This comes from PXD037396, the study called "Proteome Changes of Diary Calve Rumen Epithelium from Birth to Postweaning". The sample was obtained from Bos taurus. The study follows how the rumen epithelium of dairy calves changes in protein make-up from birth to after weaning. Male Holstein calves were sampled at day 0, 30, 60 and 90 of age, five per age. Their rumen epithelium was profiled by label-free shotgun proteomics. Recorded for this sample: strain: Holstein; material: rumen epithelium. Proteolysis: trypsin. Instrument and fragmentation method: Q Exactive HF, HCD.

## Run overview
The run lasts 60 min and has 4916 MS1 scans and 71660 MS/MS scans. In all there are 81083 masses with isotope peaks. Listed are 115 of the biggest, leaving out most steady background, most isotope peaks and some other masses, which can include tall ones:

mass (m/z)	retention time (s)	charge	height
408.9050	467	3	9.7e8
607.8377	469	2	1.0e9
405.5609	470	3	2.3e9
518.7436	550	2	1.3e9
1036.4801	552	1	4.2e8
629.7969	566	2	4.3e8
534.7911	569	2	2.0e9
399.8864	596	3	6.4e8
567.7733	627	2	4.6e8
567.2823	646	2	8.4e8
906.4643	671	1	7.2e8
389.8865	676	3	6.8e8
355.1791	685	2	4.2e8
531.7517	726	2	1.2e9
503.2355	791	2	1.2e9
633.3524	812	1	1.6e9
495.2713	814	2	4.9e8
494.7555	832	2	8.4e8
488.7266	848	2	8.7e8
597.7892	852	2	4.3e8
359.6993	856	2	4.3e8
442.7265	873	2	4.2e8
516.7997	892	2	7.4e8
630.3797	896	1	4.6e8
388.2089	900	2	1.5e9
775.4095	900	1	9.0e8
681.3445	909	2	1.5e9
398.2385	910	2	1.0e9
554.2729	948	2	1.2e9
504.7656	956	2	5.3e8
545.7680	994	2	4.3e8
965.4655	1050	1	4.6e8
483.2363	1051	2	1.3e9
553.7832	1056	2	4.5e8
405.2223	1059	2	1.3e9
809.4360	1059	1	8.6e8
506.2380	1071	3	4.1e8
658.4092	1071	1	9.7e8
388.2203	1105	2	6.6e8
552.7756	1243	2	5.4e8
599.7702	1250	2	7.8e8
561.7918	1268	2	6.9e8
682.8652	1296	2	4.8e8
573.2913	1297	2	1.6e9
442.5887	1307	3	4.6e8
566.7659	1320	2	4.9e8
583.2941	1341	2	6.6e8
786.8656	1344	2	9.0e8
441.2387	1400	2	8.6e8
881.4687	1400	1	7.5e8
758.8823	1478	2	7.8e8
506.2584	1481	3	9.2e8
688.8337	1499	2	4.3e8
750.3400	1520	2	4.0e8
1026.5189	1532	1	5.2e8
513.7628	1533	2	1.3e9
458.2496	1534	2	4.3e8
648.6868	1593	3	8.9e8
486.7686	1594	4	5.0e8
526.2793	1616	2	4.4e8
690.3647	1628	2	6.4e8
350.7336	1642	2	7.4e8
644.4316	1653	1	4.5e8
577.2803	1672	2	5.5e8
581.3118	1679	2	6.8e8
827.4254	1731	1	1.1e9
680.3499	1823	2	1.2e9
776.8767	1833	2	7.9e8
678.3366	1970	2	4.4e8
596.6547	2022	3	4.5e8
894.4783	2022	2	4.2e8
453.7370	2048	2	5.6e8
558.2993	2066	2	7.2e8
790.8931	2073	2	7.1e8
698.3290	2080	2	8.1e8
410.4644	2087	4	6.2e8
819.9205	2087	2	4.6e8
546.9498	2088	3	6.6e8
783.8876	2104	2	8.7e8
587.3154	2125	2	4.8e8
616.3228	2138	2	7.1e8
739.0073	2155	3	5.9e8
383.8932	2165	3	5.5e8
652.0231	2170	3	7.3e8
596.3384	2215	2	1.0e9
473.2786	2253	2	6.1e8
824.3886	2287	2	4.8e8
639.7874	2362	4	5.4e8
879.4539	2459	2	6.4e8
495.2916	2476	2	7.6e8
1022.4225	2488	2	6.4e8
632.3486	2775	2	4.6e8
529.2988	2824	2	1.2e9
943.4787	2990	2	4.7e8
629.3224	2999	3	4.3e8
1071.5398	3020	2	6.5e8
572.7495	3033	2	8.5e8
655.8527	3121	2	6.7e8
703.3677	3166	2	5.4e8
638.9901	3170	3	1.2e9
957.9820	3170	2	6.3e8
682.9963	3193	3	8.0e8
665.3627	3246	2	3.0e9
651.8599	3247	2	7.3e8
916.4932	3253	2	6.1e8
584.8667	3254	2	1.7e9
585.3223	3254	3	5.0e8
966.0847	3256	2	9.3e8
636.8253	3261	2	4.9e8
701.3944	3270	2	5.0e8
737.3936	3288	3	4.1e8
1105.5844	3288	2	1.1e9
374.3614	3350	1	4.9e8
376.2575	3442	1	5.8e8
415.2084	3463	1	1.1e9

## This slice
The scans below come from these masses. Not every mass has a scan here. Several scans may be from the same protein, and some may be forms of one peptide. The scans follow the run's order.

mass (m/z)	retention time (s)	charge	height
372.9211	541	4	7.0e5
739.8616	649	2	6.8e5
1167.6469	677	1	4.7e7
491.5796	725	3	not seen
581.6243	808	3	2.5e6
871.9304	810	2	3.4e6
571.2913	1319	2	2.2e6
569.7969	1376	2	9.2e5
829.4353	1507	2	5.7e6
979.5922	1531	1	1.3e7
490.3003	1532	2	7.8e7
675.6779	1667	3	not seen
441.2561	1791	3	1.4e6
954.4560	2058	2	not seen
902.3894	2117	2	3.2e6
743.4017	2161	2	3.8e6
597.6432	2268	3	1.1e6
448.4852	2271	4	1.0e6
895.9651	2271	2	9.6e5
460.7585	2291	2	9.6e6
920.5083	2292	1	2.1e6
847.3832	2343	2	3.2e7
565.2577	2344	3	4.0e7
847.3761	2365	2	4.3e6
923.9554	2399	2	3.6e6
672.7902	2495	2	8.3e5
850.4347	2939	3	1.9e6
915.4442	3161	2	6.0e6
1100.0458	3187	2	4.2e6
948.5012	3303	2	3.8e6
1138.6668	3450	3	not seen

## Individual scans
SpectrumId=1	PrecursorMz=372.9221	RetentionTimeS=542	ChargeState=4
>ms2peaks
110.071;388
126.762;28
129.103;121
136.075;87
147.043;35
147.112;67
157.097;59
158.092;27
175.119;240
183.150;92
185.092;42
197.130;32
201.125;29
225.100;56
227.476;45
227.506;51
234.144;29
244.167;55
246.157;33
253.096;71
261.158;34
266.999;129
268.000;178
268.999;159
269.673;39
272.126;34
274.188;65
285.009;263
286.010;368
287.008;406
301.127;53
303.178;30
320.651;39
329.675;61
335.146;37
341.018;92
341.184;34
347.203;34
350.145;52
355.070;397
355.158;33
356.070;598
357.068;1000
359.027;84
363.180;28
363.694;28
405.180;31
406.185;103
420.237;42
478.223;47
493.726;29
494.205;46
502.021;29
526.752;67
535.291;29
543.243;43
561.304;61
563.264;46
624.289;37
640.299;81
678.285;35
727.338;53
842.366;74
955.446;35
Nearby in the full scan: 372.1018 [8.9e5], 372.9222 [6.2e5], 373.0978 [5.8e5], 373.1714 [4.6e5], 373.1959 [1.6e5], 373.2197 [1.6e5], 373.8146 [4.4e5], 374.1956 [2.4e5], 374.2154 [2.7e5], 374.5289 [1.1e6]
Leading candidate: SPDHPLDSPHAC[Carbamidomethyl]R
Est. probability: 99%
Also possible: -
What each peak is:
Imm-H	110.07
y1	175.12
y3	406.19
y5	640.30
y7	842.37
y9++	526.75
a2	157.10
y6	727.34
internal PDH	350.15
y8++	478.22
y4	543.24
b2	185.09
y5++	320.65
y2	335.15
y8	955.45
y4++	272.13
y6-H2O++	355.16
y1-NH3	158.09

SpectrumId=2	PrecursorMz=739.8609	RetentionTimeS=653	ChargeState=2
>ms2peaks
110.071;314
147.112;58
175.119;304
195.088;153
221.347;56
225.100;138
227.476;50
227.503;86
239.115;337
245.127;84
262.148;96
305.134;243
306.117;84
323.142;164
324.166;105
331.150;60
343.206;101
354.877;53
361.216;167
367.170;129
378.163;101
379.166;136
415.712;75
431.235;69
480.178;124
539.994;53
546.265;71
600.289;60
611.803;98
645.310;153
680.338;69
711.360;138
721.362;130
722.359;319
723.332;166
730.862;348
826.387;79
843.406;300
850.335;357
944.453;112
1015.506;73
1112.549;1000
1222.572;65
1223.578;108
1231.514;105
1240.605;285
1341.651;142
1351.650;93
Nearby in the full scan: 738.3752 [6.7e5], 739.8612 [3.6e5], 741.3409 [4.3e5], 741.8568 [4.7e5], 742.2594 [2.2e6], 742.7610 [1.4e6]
Leading candidate: HTQPATPTPMQNR
Est. probability: 99%
Also possible: -
What each peak is:
y10	1112.55
precursor-H2O++	730.86
b2	239.12
Imm-H	110.07
y1	175.12
y7	843.41
y11	1240.61
y5	645.31
y12	1341.65
b3	367.17
y8	944.45
y11-NH3	1223.58
y11-H2O++	611.80
y7-NH3	826.39
y9	1015.51

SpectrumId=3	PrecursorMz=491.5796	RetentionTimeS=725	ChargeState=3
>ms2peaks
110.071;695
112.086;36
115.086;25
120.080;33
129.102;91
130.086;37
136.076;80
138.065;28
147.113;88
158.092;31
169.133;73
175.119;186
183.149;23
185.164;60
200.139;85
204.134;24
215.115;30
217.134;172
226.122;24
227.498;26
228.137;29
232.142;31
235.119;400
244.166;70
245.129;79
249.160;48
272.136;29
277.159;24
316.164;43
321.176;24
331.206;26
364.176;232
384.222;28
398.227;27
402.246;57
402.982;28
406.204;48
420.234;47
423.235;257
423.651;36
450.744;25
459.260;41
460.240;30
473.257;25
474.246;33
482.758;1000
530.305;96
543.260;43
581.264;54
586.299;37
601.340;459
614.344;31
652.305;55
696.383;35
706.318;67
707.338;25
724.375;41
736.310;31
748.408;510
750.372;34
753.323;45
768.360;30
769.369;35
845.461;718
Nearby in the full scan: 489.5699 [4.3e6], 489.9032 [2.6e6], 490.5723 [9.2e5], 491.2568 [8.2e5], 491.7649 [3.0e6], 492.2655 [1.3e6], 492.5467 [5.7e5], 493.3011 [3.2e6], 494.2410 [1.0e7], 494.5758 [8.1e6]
Leading candidate: ADANRPVPAGGEYR
Est. probability: 90%
Also possible: -
What each peak is:
y1	175.12
Imm-Y	136.08
y6	652.31
y5	581.26
b7	724.38
Imm-R-NH3	112.09
a7	696.38
y1-NH3	158.09
b7-NH3	707.34

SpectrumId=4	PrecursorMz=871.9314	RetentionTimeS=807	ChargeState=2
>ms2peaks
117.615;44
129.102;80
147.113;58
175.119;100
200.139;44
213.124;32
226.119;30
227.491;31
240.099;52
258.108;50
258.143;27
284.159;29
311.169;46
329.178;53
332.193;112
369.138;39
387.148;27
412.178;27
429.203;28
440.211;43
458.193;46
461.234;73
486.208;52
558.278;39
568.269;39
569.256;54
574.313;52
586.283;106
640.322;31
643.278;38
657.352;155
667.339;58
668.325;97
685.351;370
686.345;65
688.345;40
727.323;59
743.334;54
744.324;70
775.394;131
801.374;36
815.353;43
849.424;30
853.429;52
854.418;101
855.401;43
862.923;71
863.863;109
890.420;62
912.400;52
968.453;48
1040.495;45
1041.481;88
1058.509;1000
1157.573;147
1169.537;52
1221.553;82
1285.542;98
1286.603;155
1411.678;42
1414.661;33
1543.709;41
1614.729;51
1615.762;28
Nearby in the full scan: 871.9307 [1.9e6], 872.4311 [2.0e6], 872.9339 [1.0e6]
Leading candidate: KAEQEVPADSNLEGQK
Est. probability: 99%
Also possible: -
What each peak is:
y10	1058.51
b6	685.35
a6	657.35
y12	1286.60
y11	1157.57
y7	775.39
y3	332.19
b5	586.28
b6-NH3	668.33
y10-NH3	1041.48
y1-H2O	129.10
y4	461.23
precursor-H2O++	862.92
y8	890.42
y1	147.11
b6-H2O	667.34
b5-NH3	569.26
b3	329.18
b8	853.43
internal EQ-H2O	240.10
y5	574.31
b11	1169.54
y15	1614.73
internal EQ	258.11
b9	968.45
b3-H2O	311.17
y10-H2O	1040.50
b2	200.14
b4-NH3	440.21
b13	1411.68
y14	1543.71
internal EQE-H2O	369.14
b5-H2O	568.27
y13	1414.66
y2-NH3	258.14
internal EQE	387.15

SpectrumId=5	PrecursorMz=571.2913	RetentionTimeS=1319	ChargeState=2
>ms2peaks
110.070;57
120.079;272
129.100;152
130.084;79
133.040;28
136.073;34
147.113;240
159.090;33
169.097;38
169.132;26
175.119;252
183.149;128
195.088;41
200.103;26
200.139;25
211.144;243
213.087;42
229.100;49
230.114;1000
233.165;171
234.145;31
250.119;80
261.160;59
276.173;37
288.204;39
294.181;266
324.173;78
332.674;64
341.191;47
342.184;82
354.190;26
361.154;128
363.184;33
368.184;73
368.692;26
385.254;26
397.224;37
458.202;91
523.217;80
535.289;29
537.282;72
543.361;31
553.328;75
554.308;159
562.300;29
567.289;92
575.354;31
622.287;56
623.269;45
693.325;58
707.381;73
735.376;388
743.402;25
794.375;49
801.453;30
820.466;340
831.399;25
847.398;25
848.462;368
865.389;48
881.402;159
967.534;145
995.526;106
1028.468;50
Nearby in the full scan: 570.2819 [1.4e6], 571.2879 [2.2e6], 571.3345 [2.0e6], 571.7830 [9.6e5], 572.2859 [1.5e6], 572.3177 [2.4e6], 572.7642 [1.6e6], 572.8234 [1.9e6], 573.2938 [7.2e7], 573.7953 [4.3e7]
Leading candidate: LSGMYNKSGGK
Est. probability: 30%
Also possible: other - 70%
What each peak is:
y7-H2O	735.38
y1	147.11
b8	881.40
y1-H2O	129.10
y1-NH3	130.08
y7-H2O++	368.18
y10	1028.47
b7	794.38
Imm-Y	136.07

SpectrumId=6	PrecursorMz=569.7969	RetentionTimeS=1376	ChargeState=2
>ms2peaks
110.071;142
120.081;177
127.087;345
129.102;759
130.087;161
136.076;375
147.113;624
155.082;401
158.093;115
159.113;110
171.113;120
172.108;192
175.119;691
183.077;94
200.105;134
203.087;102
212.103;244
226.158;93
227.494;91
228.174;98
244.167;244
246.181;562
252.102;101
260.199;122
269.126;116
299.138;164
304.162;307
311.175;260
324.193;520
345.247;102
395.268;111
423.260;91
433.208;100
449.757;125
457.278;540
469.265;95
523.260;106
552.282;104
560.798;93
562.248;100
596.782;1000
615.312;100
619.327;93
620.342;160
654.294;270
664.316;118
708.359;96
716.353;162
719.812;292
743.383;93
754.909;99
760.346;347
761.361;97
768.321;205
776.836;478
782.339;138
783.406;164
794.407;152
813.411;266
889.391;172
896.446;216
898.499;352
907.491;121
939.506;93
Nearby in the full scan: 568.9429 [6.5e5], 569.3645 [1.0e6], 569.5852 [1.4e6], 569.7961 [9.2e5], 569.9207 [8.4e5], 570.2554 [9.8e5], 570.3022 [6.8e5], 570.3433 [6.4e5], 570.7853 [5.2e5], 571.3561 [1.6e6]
Leading candidate: QAGVYYPNVK
Est. probability: 99%
Also possible: -
What each peak is:
y1-H2O	129.10
y1	147.11
y2	246.18
y4	457.28
Imm-Y	136.08
internal PNV	311.18
a2	172.11
y6	783.41
y1-NH3	130.09
y5	620.34
b2	200.11
b6-H2O	664.32
internal VYYP	523.26
b7-H2O	761.36
b2-NH3	183.08
precursor-H2O++	560.80
y8	939.51
Further peaks fit a co-eluting peptide: GPNMDFREPTEEER (3+), giving b2 155.08, y1 175.12, b3 269.13, y2 304.16, y3 433.21, y4 562.25, y6 760.35, y7 889.39

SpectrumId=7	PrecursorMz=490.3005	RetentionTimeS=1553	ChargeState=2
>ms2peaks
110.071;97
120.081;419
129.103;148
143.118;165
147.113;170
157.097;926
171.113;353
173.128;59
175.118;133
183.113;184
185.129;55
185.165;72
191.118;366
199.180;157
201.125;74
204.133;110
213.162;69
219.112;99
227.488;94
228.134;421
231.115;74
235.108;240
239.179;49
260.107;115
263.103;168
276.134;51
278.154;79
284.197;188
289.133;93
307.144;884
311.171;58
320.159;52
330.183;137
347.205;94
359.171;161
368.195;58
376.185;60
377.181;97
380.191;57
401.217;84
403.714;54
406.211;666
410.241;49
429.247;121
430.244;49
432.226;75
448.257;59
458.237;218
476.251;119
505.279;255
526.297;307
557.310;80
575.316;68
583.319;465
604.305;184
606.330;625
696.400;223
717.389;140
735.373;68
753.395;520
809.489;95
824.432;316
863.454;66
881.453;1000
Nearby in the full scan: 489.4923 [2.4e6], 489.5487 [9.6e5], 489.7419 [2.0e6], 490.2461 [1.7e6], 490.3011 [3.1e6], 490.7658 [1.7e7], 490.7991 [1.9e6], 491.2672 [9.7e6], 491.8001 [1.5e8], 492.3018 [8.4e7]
Leading candidate: AVLLGPPGAGK
Est. probability: 99%
Also possible: -
What each peak is:
y7	583.32
b2	171.11
y6	526.30
y8	696.40
b3	284.20
y1	147.11
a2	143.12
y1-H2O	129.10
y5	429.25
y2	204.13
y9	809.49
Further peaks fit a co-eluting peptide: VGAFTVVC[Carbamidomethyl]K (2+), giving b2 157.10, b3 228.13, y2 307.14, y3 406.21, b5 476.25, y4 505.28, b6 575.32, y5 606.33, y6 753.40, y7 824.43, y8 881.45

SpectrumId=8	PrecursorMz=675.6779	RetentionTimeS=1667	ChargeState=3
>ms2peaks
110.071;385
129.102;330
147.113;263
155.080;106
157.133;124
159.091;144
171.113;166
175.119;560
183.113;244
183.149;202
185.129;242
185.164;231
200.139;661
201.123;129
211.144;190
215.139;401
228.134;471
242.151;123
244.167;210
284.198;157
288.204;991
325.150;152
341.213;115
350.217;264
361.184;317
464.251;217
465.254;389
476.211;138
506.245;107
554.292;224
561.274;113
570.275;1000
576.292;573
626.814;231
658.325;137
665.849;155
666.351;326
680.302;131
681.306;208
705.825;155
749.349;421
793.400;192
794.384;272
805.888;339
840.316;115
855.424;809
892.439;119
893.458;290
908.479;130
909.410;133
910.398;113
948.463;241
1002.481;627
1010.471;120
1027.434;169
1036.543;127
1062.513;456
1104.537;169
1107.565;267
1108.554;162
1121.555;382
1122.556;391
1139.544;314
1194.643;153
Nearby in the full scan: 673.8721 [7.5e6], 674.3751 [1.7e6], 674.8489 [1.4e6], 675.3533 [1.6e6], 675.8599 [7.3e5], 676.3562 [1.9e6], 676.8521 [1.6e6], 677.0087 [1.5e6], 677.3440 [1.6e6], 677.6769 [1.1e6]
Leading candidate: no peptide assigned

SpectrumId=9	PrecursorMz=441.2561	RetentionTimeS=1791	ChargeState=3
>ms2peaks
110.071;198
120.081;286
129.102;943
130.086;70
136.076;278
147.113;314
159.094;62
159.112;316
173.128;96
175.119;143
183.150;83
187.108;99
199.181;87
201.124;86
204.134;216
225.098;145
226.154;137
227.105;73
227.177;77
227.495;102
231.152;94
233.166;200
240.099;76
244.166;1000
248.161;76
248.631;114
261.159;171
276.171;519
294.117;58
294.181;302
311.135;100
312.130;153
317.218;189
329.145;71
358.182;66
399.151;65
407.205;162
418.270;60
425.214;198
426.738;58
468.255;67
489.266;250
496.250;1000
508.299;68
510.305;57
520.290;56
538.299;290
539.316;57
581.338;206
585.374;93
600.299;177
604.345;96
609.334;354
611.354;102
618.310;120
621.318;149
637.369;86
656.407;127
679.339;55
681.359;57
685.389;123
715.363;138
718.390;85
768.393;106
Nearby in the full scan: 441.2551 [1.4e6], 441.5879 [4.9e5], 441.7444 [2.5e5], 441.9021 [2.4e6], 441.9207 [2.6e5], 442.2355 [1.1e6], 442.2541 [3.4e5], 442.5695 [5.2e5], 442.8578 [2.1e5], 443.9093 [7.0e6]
Leading candidate: SHSLLVEQALPK
Est. probability: 99%
Also possible: -
What each peak is:
y2	244.17
y1-H2O	129.10
y1	147.11
b5	538.30
b4	425.21
Imm-H	110.07
b4-H2O	407.21
b3	312.13
b2	225.10
y2-H2O	226.15
y6	685.39
internal EQA-H2O	311.14
b6	637.37
internal EQA	329.15
y1-NH3	130.09
b3-H2O	294.12
a5	510.31
y5-NH3	539.32
b5-H2O	520.29

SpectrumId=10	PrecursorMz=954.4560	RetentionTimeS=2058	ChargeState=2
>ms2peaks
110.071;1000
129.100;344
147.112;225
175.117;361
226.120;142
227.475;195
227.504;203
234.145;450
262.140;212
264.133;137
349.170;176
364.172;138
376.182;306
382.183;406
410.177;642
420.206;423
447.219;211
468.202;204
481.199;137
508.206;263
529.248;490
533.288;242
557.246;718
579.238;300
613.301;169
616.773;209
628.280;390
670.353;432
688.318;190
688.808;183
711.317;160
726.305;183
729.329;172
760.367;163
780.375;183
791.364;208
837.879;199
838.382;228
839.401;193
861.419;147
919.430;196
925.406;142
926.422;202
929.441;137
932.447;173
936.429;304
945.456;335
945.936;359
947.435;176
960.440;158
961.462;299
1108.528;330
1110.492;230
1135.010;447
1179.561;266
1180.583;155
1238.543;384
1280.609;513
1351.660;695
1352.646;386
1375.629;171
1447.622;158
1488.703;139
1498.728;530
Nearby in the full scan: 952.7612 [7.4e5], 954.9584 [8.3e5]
Leading candidate: ANSHFATAFYQHLADSK
Est. probability: 99%
Also possible: -
What each peak is:
Imm-H	110.07
b5	557.25
y12	1351.66
b4	410.18
y13	1498.73
y11	1280.61
a5	529.25
y2	234.15
y6	670.35
y4	420.21
a4	382.18
b6	628.28
b11	1238.54
precursor-NH3++	945.94
y1-H2O	129.10
precursor-H2O++	945.46
y9	1108.53
y8	961.46
y10	1179.56
y5	533.29
b10	1110.49
b15++ isotope	838.38
y1	147.11
b15++	837.88
b12++	688.32
b14++	780.38
y3	349.17
b9	947.44
b7	729.33
b12	1375.63
b7-H2O	711.32
b13	1488.70
b9-H2O	929.44

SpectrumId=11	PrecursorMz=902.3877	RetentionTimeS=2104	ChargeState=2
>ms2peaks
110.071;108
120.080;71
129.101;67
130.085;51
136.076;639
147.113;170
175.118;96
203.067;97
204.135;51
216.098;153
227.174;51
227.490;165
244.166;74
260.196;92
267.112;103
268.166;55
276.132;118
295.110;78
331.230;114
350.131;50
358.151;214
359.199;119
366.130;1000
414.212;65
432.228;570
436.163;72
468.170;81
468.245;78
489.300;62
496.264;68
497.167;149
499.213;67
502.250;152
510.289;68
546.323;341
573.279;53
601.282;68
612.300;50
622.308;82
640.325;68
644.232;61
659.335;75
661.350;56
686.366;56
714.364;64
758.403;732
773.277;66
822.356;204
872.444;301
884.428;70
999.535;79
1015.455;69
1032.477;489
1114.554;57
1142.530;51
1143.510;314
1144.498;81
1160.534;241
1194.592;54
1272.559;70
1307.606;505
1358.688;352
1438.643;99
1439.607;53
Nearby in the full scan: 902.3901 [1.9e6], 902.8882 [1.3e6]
Leading candidate: SDYMFQC[Carbamidomethyl]NPDGSAALK
Est. probability: 99%
Also possible: -
What each peak is:
b3	366.13
y8	758.40
Imm-Y	136.08
y12	1307.61
y10	1032.48
y6	546.32
y11-NH3	1143.51
y9	872.44
y11	1160.53
y1	147.11
internal GSA	216.10
b4	497.17
internal FQ	276.13
y3	331.23
y13	1438.64
b2	203.07
y2	260.20
internal YM	295.11
internal FQC[Carbamidomethyl]	436.16
Imm-F	120.08
y10-NH3	1015.46
y1-H2O	129.10
internal PDGSAA	499.21
y5	489.30
b5	644.23
y7	661.35
y1-NH3	130.09
y11-H2O	1142.53

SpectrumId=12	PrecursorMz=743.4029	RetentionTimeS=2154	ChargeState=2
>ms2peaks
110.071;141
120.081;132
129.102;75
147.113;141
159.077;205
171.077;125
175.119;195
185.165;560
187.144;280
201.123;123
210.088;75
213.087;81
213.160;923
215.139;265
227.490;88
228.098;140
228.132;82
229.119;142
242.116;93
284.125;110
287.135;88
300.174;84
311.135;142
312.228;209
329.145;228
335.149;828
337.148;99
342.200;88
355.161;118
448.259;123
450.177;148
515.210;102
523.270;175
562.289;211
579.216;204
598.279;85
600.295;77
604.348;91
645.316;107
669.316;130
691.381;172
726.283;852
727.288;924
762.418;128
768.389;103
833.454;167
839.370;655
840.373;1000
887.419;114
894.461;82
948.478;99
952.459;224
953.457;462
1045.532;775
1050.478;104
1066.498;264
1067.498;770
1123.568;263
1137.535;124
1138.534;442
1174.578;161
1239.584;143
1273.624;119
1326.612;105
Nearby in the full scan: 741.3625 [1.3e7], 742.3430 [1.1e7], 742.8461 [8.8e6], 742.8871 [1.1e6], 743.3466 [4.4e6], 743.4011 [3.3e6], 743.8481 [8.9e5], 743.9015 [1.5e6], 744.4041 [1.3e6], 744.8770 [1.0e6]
Leading candidate: VLVEPDAASGVAVMK
Est. probability: 99%
Also possible: -
What each peak is:
b2	213.16
y11	1045.53
a2	185.17
b3	312.23
y11++	523.27
y7	691.38
y9	833.45
y12	1174.58
y1	147.11
y8	762.42
y4	448.26
internal PDAA	355.16
internal PDA	284.13
y10	948.48
y6	604.35
internal AASG	287.14
internal LVE	342.20
internal GVA	228.13
y1-H2O	129.10
Further peaks fit a co-eluting peptide: ASSTANLIFEDC[Carbamidomethyl]R (2+), giving b2 159.08, y1 175.12, y2 335.15, y3 450.18, y4 579.22, b7 645.32, y5 726.28, y6 839.37, y7 952.46, y8 1066.50, y9 1137.54

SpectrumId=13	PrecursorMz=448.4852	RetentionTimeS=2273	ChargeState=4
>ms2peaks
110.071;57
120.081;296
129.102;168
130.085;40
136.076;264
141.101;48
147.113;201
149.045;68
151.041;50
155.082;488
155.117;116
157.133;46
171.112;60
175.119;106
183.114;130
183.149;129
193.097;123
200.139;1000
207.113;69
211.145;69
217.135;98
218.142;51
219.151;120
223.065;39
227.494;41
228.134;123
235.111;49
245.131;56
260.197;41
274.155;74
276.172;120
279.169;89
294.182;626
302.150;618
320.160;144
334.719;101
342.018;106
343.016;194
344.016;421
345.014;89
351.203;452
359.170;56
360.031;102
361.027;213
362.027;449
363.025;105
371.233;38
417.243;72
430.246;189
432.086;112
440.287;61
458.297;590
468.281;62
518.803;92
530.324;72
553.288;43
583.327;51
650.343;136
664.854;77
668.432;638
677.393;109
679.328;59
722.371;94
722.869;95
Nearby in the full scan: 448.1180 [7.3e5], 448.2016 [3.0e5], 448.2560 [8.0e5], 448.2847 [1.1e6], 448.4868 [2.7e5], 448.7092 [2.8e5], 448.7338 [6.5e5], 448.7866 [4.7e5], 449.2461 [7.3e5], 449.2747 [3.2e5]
Leading candidate: YALDYETLIRPHSGR
Est. probability: 90%
Also possible: -
What each peak is:
y3-NH3	302.15
Imm-Y	136.08
y1	175.12
y12++ isotope	722.87
y12++	722.37
y9++	518.80
y11++	664.85
a2	207.11
y8++	468.28
Imm-H	110.07
y10++	583.33
b2	235.11
y5	553.29

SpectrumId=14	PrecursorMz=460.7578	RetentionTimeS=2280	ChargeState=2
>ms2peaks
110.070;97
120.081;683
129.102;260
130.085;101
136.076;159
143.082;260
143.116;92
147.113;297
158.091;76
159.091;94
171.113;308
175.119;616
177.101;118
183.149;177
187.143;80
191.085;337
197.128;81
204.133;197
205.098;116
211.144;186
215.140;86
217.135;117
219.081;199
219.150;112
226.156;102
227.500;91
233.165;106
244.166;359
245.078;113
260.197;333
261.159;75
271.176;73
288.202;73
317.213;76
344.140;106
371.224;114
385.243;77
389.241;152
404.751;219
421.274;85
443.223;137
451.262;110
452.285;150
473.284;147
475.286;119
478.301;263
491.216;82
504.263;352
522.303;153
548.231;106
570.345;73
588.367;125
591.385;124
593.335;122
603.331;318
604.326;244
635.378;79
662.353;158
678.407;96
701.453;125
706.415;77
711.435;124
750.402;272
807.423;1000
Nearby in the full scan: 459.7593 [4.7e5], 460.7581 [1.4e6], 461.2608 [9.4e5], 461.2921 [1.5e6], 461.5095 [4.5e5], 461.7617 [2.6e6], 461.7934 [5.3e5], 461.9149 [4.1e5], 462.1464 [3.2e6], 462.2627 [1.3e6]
Leading candidate: IGFVDELK
Est. probability: 99%
Also possible: -
What each peak is:
y7	807.42
Imm-F	120.08
y4	504.26
y2	260.20
y5	603.33
b2	171.11
y1	147.11
y6	750.40
y1-H2O	129.10
y3	389.24
y3-H2O	371.22
y1-NH3	130.09
a2	143.12
internal FVDE	491.22

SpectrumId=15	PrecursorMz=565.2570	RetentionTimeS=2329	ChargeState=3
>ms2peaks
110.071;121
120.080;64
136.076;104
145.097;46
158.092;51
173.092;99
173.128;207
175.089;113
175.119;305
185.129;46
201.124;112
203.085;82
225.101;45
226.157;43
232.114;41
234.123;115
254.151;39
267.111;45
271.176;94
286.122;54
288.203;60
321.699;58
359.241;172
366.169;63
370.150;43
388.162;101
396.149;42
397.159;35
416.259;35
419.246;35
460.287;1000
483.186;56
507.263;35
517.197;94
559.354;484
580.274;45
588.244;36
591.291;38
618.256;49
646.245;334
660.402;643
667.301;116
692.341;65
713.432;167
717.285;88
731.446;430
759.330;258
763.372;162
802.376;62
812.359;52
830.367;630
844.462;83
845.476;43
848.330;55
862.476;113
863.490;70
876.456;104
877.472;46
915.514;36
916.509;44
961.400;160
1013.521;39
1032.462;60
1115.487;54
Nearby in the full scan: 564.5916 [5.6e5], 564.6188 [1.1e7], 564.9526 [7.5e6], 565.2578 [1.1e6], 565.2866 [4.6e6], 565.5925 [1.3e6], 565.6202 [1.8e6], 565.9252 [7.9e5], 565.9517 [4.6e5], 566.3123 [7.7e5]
Leading candidate: NFC[Carbamidomethyl]VC[Carbamidomethyl]HLATGDMLR
Est. probability: 99%
Also possible: -
What each peak is:
y1	175.12
y7	763.37
Imm-H	110.07
a2	234.12
y8	876.46
y2-NH3	271.18
y6	692.34
Imm-F	120.08
y2	288.20
y1-NH3	158.09
y9	1013.52
y5	591.29
y3	419.25
y9++	507.26
Further peaks fit a co-eluting peptide: YSHEEIAMATVTALR (3+), giving y3 359.24, b3 388.16, y4 460.29, y5 559.35, b5 646.25, y6 660.40, y7 731.45, b6 759.33, b7 830.37, y8 862.48

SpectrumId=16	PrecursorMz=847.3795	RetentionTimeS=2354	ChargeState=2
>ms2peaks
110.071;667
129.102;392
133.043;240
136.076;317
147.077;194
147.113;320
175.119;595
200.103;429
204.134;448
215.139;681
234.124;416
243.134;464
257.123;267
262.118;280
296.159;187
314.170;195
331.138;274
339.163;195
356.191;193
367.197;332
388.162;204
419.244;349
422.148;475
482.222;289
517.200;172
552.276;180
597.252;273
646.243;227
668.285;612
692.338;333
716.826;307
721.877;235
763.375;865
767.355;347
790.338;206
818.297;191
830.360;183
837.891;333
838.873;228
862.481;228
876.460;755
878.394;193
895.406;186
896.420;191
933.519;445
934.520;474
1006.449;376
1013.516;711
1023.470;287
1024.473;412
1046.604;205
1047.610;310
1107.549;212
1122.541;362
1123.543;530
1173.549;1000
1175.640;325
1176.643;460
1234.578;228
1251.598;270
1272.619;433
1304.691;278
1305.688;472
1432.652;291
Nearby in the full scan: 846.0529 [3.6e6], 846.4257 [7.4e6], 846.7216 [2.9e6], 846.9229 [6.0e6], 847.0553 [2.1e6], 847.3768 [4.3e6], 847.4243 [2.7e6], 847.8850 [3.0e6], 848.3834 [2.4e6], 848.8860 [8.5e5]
Same neutral mass as scan 15, at another charge and at about the same time. Recurring here: scan 15's y1, y3, y6, y7, y8 and y9.
Leading candidate: NFC[Carbamidomethyl]VC[Carbamidomethyl]HLATGDMLR
Est. probability: 99%
Also possible: -
What each peak is:
y10	1173.55
y7	763.38
y8	876.46
y9	1013.52
Imm-H	110.07
y1	175.12
b3	422.15
y11	1272.62
a2	234.12
y3	419.24
y6	692.34
y12++	716.83
y12	1432.65
b2	262.12
Imm-C(cam)	133.04
precursor-NH3++	838.87

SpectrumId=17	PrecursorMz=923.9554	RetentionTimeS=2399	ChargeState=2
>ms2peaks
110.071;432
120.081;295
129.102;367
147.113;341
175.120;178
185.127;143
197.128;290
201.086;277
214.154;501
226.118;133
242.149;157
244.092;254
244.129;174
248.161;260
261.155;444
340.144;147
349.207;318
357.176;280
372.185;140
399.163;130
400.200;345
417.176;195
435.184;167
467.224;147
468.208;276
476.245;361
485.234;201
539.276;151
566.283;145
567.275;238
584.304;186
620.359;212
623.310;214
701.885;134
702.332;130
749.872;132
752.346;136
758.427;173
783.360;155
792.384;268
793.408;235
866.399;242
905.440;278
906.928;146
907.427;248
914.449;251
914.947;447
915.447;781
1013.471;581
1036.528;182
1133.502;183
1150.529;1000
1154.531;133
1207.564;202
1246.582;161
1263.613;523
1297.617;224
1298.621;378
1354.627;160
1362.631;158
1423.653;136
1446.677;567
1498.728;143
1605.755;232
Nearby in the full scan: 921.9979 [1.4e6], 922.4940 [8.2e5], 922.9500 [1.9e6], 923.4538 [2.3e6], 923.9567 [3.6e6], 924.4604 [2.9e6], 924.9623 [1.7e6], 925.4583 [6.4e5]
Leading candidate: QIDQVLHFNEFSQNK
Est. probability: 99%
Also possible: -
What each peak is:
y9	1150.53
precursor-NH3++	915.45
y8	1013.47
y10	1263.61
a2	214.15
precursor-H2O++	914.95
y2	261.16
Imm-H	110.07
y1-H2O	129.10
y4	476.25
y1	147.11
Imm-F	120.08
b3	357.18
b4-NH3	468.21
internal DQ	244.09
y7	866.40
b5-NH3	567.28
y13	1605.76
y5	623.31
b10-NH3	1207.56
b4	485.23
b5	584.30
y9-NH3	1133.50
y2-NH3	244.13
y10-NH3	1246.58
b11-NH3	1354.63
b2	242.15
b9-H2O++	539.28
b3-NH3	340.14
b4-H2O	467.22
y3-NH3	372.19
y6	752.35

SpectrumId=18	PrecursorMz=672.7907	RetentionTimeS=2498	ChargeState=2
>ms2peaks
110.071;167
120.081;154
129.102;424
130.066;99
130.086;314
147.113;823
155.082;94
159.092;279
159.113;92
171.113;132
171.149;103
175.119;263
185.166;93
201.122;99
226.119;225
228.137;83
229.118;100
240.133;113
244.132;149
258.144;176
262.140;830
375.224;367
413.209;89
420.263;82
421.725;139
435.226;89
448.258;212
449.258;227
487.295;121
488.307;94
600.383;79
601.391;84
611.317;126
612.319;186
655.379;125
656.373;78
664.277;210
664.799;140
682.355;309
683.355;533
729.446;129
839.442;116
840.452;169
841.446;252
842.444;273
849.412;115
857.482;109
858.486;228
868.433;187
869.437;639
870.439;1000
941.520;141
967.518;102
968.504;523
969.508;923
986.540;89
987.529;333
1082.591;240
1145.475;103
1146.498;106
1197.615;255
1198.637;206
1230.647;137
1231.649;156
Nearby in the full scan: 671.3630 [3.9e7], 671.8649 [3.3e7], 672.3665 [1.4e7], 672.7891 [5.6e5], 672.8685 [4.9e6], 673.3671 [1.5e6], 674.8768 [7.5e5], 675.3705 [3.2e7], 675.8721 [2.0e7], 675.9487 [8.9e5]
Leading candidate: QAEMLDDLMEK and a sodium ion in place of a proton (+21.982 Da), position not fixed by the fragments
Est. probability: 25%
Also possible: other - 75%
What each peak is:
y1	147.11
y1-H2O	129.10
y1-NH3	130.09
precursor-NH3++	664.28
y2-H2O	258.14
y9	1145.48

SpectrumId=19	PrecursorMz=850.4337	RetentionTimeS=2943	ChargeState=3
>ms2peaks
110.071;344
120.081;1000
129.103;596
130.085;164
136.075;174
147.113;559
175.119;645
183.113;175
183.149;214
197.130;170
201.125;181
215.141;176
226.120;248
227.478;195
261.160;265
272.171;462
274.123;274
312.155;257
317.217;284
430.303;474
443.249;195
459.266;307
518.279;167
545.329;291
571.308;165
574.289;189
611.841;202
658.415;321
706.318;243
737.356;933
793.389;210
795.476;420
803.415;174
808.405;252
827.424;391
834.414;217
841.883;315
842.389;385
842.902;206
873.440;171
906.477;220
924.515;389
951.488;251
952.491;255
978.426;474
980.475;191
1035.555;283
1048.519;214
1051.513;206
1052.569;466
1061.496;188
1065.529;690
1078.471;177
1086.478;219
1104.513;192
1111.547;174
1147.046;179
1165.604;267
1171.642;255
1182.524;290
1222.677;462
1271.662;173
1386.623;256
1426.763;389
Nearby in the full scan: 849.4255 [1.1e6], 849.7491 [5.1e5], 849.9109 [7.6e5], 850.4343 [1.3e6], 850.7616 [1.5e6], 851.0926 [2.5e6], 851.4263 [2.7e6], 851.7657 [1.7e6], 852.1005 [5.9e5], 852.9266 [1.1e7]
Leading candidate: VTELQQQPLC[Carbamidomethyl]TSVNTIYDNAVR
Est. probability: 90%
Also possible: -
What each peak is:
y6	737.36
y9	1065.53
y1	175.12
b7	827.42
y4	459.27
b3-H2O	312.16
y8 isotope	952.49
y8	951.49
b4	443.25
y5	574.29
b2	201.13
b2-H2O	183.11
Imm-Y	136.08
b5	571.31
Further peaks fit a co-eluting peptide: KNNFSDTGNFGFGIQEHIDLGIK (3+), giving y1 147.11, y3 317.22, y4 430.30, y5 545.33, y6 658.42, b6 706.32, y7 795.48, y8 924.52, b9 978.43, y9 1052.57, y11 1222.68, y13 1426.76

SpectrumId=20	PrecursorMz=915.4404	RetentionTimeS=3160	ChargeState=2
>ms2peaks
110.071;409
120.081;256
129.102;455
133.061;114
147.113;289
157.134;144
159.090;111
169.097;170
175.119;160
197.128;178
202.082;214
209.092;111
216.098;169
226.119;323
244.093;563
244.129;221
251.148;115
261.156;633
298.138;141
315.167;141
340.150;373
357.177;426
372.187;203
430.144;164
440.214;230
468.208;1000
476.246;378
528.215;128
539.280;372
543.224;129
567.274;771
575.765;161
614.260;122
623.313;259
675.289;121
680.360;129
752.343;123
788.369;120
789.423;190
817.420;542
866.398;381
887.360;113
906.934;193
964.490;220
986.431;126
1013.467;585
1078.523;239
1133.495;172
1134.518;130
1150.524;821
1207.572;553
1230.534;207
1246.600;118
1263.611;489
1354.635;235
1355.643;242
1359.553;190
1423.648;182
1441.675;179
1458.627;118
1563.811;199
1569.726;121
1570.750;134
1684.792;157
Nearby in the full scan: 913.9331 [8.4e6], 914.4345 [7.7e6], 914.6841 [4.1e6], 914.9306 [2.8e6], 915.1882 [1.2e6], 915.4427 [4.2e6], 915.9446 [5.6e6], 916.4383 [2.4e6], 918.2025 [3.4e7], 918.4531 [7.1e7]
Compared with scan 17, the neutral mass is about 17.03 Da lighter. Recurring here: that scan's y1, y2, y4, y5, y7, y8, y9 and y10. Moved by the same mass: that scan's b3 to 340.15, b4 to 468.21, b5 to 567.27.
Leading candidate: [Gln->pyro-Glu]-QIDQVLHFNEFSQNK
Est. probability: 99%
Also possible: -
What each peak is:
b4	468.21
y9	1150.52
b5	567.27
y2	261.16
y8	1013.47
internal DQ	244.09
b10	1207.57
b7	817.42
y10	1263.61
y1-H2O	129.10
internal IDQ	357.18
Imm-H	110.07
y7	866.40
y4	476.25
b3	340.15
a5	539.28
y1	147.11
y5	623.31
Imm-F	120.08
b11 isotope	1355.64
b9	1078.52
b11	1354.64
a4	440.21
y2-NH3	244.13
b8	964.49
y3-NH3	372.19
precursor-NH3++	906.93
a7	789.42
b12-H2O	1423.65
b12	1441.68
a2	197.13
y9-NH3	1133.50
internal SQ	216.10
y9++	575.77
b6	680.36
b13	1569.73
internal LH	251.15

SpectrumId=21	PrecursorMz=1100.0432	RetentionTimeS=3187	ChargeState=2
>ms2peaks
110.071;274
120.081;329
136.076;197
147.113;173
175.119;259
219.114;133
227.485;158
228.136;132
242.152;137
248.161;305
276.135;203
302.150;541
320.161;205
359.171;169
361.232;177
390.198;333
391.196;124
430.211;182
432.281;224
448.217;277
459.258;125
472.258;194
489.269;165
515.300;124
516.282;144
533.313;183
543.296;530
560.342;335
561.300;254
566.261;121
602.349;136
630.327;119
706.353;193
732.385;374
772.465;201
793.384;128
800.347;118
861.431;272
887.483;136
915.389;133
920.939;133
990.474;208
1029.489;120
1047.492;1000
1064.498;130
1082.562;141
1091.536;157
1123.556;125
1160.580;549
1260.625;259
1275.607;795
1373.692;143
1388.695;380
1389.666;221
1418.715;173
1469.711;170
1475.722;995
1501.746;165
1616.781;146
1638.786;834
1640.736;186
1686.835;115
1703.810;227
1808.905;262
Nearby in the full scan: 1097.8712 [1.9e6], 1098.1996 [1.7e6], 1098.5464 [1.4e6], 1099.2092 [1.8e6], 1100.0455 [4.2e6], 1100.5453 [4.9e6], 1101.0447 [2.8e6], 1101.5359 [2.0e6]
Leading candidate: ATFAGLYSLDLGEEGDQAITK
Est. probability: 99%
Also possible: -
What each peak is:
y10	1047.49
y14	1475.72
y15	1638.79
y12	1275.61
y11	1160.58
b3-H2O	302.15
b6-H2O	543.30
y13	1388.70
y7	732.39
y5	560.34
Imm-F	120.08
y2	248.16
b5	448.22
y8	861.43
y17	1808.91
b6	561.30
y4	432.28
y9	990.47
b3	320.16
internal FAG	276.14
Imm-Y	136.08
b7-H2O	706.35
b5-H2O	430.21
y1	147.11
precursor-NH3++	1091.54
internal AGL	242.15
internal FA	219.11
b8-H2O	793.38
b4	391.20
y10-H2O	1029.49

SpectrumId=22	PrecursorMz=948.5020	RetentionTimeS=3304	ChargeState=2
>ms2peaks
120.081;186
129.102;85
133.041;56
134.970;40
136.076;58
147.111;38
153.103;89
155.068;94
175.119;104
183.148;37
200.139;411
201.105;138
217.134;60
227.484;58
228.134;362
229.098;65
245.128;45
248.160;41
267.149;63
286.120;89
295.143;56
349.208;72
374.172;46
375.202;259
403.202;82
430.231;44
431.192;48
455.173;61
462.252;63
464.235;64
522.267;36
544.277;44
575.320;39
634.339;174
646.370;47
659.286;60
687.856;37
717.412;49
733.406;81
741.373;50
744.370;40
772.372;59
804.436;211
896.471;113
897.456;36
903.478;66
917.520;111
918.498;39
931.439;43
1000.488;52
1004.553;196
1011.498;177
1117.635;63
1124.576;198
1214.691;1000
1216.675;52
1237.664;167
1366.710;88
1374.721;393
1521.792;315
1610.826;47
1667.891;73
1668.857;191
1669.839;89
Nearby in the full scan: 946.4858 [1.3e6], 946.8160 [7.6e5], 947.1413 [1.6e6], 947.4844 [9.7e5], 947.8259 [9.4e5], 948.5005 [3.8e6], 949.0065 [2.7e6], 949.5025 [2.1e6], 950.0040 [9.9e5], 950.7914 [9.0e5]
Leading candidate: NIFFC[Carbamidomethyl]PLSLSAALGMVR
Est. probability: 99%
Also possible: -
What each peak is:
y12	1214.69
a2	200.14
y13	1374.72
b2	228.13
y14	1521.79
b3	375.20
y8	804.44
y10	1004.55
y15	1668.86
Imm-F	120.08
y9	917.52
y1	175.12
internal FF-CO	267.15
y11	1117.64
y4	462.25
internal FFC[Carbamidomethyl]	455.17
Imm-C(cam)	133.04
internal FF	295.14
y7	717.41
y6	646.37
y13++	687.86
b4	522.27

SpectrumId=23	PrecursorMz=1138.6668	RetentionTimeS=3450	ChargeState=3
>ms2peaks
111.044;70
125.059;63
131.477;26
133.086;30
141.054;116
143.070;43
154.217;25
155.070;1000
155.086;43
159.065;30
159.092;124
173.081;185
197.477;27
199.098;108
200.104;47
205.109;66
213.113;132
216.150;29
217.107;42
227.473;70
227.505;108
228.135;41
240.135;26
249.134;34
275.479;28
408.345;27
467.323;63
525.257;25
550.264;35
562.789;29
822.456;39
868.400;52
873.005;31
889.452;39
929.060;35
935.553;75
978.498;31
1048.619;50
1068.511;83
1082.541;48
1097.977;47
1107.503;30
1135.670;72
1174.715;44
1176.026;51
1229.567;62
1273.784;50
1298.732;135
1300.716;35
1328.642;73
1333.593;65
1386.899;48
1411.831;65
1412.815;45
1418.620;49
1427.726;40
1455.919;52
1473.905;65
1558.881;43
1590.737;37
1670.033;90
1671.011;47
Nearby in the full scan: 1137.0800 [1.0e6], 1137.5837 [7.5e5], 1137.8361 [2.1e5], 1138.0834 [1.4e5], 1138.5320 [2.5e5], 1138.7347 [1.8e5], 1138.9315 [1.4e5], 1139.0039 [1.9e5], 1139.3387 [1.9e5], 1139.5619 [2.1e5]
Leading candidate: [Myristoyl]-GAQLSTLGHVVLSPVWFLYSLIMKLFQR
Est. probability: 35%
Also possible: other - 65%
What each peak is:
y10	1298.73
Imm-W	159.09
b15	1670.03
y7	935.55
y9	1135.67
b13	1473.91
y11	1411.83
b3	467.32
b13-H2O	1455.92
b11	1273.78
y8	1048.62
b12	1386.90
b10	1174.72
y12	1558.88
y6	822.46

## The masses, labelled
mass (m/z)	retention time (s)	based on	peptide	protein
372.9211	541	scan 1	SPDHPLDSPHAC[Carbamidomethyl]R	LAMA5
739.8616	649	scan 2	HTQPATPTPMQNR	PDLIM7
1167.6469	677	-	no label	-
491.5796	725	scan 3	ADANRPVPAGGEYR	PLRG1
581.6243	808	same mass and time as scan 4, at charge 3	KAEQEVPADSNLEGQK	SERPINB12
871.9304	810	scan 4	KAEQEVPADSNLEGQK	SERPINB12
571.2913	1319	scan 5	LSGMYNKSGGK (only a guess)	UBFD1, if the peptide is right
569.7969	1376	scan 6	QAGVYYPNVK	NT5C3A
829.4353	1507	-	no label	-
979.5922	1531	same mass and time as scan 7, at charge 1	AVLLGPPGAGK	AK2
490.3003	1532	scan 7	AVLLGPPGAGK	AK2
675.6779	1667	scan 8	no label	-
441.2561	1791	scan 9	SHSLLVEQALPK	NT5C3A
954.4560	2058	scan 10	ANSHFATAFYQHLADSK	SERPINC1
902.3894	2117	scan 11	SDYMFQC[Carbamidomethyl]NPDGSAALK	GSS
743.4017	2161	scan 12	VLVEPDAASGVAVMK	DCI
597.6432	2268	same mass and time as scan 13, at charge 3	YALDYETLIRPHSGR	MRPS34
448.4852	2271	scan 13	YALDYETLIRPHSGR	MRPS34
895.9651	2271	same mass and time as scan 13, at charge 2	YALDYETLIRPHSGR	MRPS34
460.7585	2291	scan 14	IGFVDELK	SERPINB12
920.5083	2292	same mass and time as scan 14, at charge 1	IGFVDELK	SERPINB12
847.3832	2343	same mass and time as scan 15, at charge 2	NFC[Carbamidomethyl]VC[Carbamidomethyl]HLATGDMLR	AK2
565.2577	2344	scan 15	NFC[Carbamidomethyl]VC[Carbamidomethyl]HLATGDMLR	AK2
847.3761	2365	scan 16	NFC[Carbamidomethyl]VC[Carbamidomethyl]HLATGDMLR	AK2
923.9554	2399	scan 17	QIDQVLHFNEFSQNK	SERPINB12
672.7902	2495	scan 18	QAEMLDDLMEK and a sodium ion in place of a proton (+21.982 Da), position not fixed by the fragments (only a guess)	AK2, if the peptide is right
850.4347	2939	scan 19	VTELQQQPLC[Carbamidomethyl]TSVNTIYDNAVR	LRRC59
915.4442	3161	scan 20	[Gln->pyro-Glu]-QIDQVLHFNEFSQNK	SERPINB12
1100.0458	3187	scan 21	ATFAGLYSLDLGEEGDQAITK	GSS
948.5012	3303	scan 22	NIFFC[Carbamidomethyl]PLSLSAALGMVR	SERPINB12
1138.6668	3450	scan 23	[Myristoyl]-GAQLSTLGHVVLSPVWFLYSLIMKLFQR (only a guess)	CYB5R3, if the peptide is right

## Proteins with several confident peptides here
- Scans 4, 14, 17, 20 and 22: 4 peptides of Serpin family B member 12 (SERPINB12, E1BDF5). These scans cover residues 27-43, 53-67, 77-92 and 252-259 of its 425 residues.
- Scans 6 and 9: 2 peptides of 5'-nucleotidase (NT5C3A, A0AAA9T1X7). These scans cover residues 144-155 and 204-213 of its 324 residues.
- Scans 7, 15 and 16: 2 peptides of Adenylate kinase 2, mitochondrial (AK2, P08166). These scans cover residues 20-30 and 40-53 of its 241 residues. Scan 18 may belong here too.
- Scans 11 and 21: 2 peptides of Glutathione synthetase (GSS, Q5EAC2). These scans cover residues 126-141 and 333-353 of its 474 residues.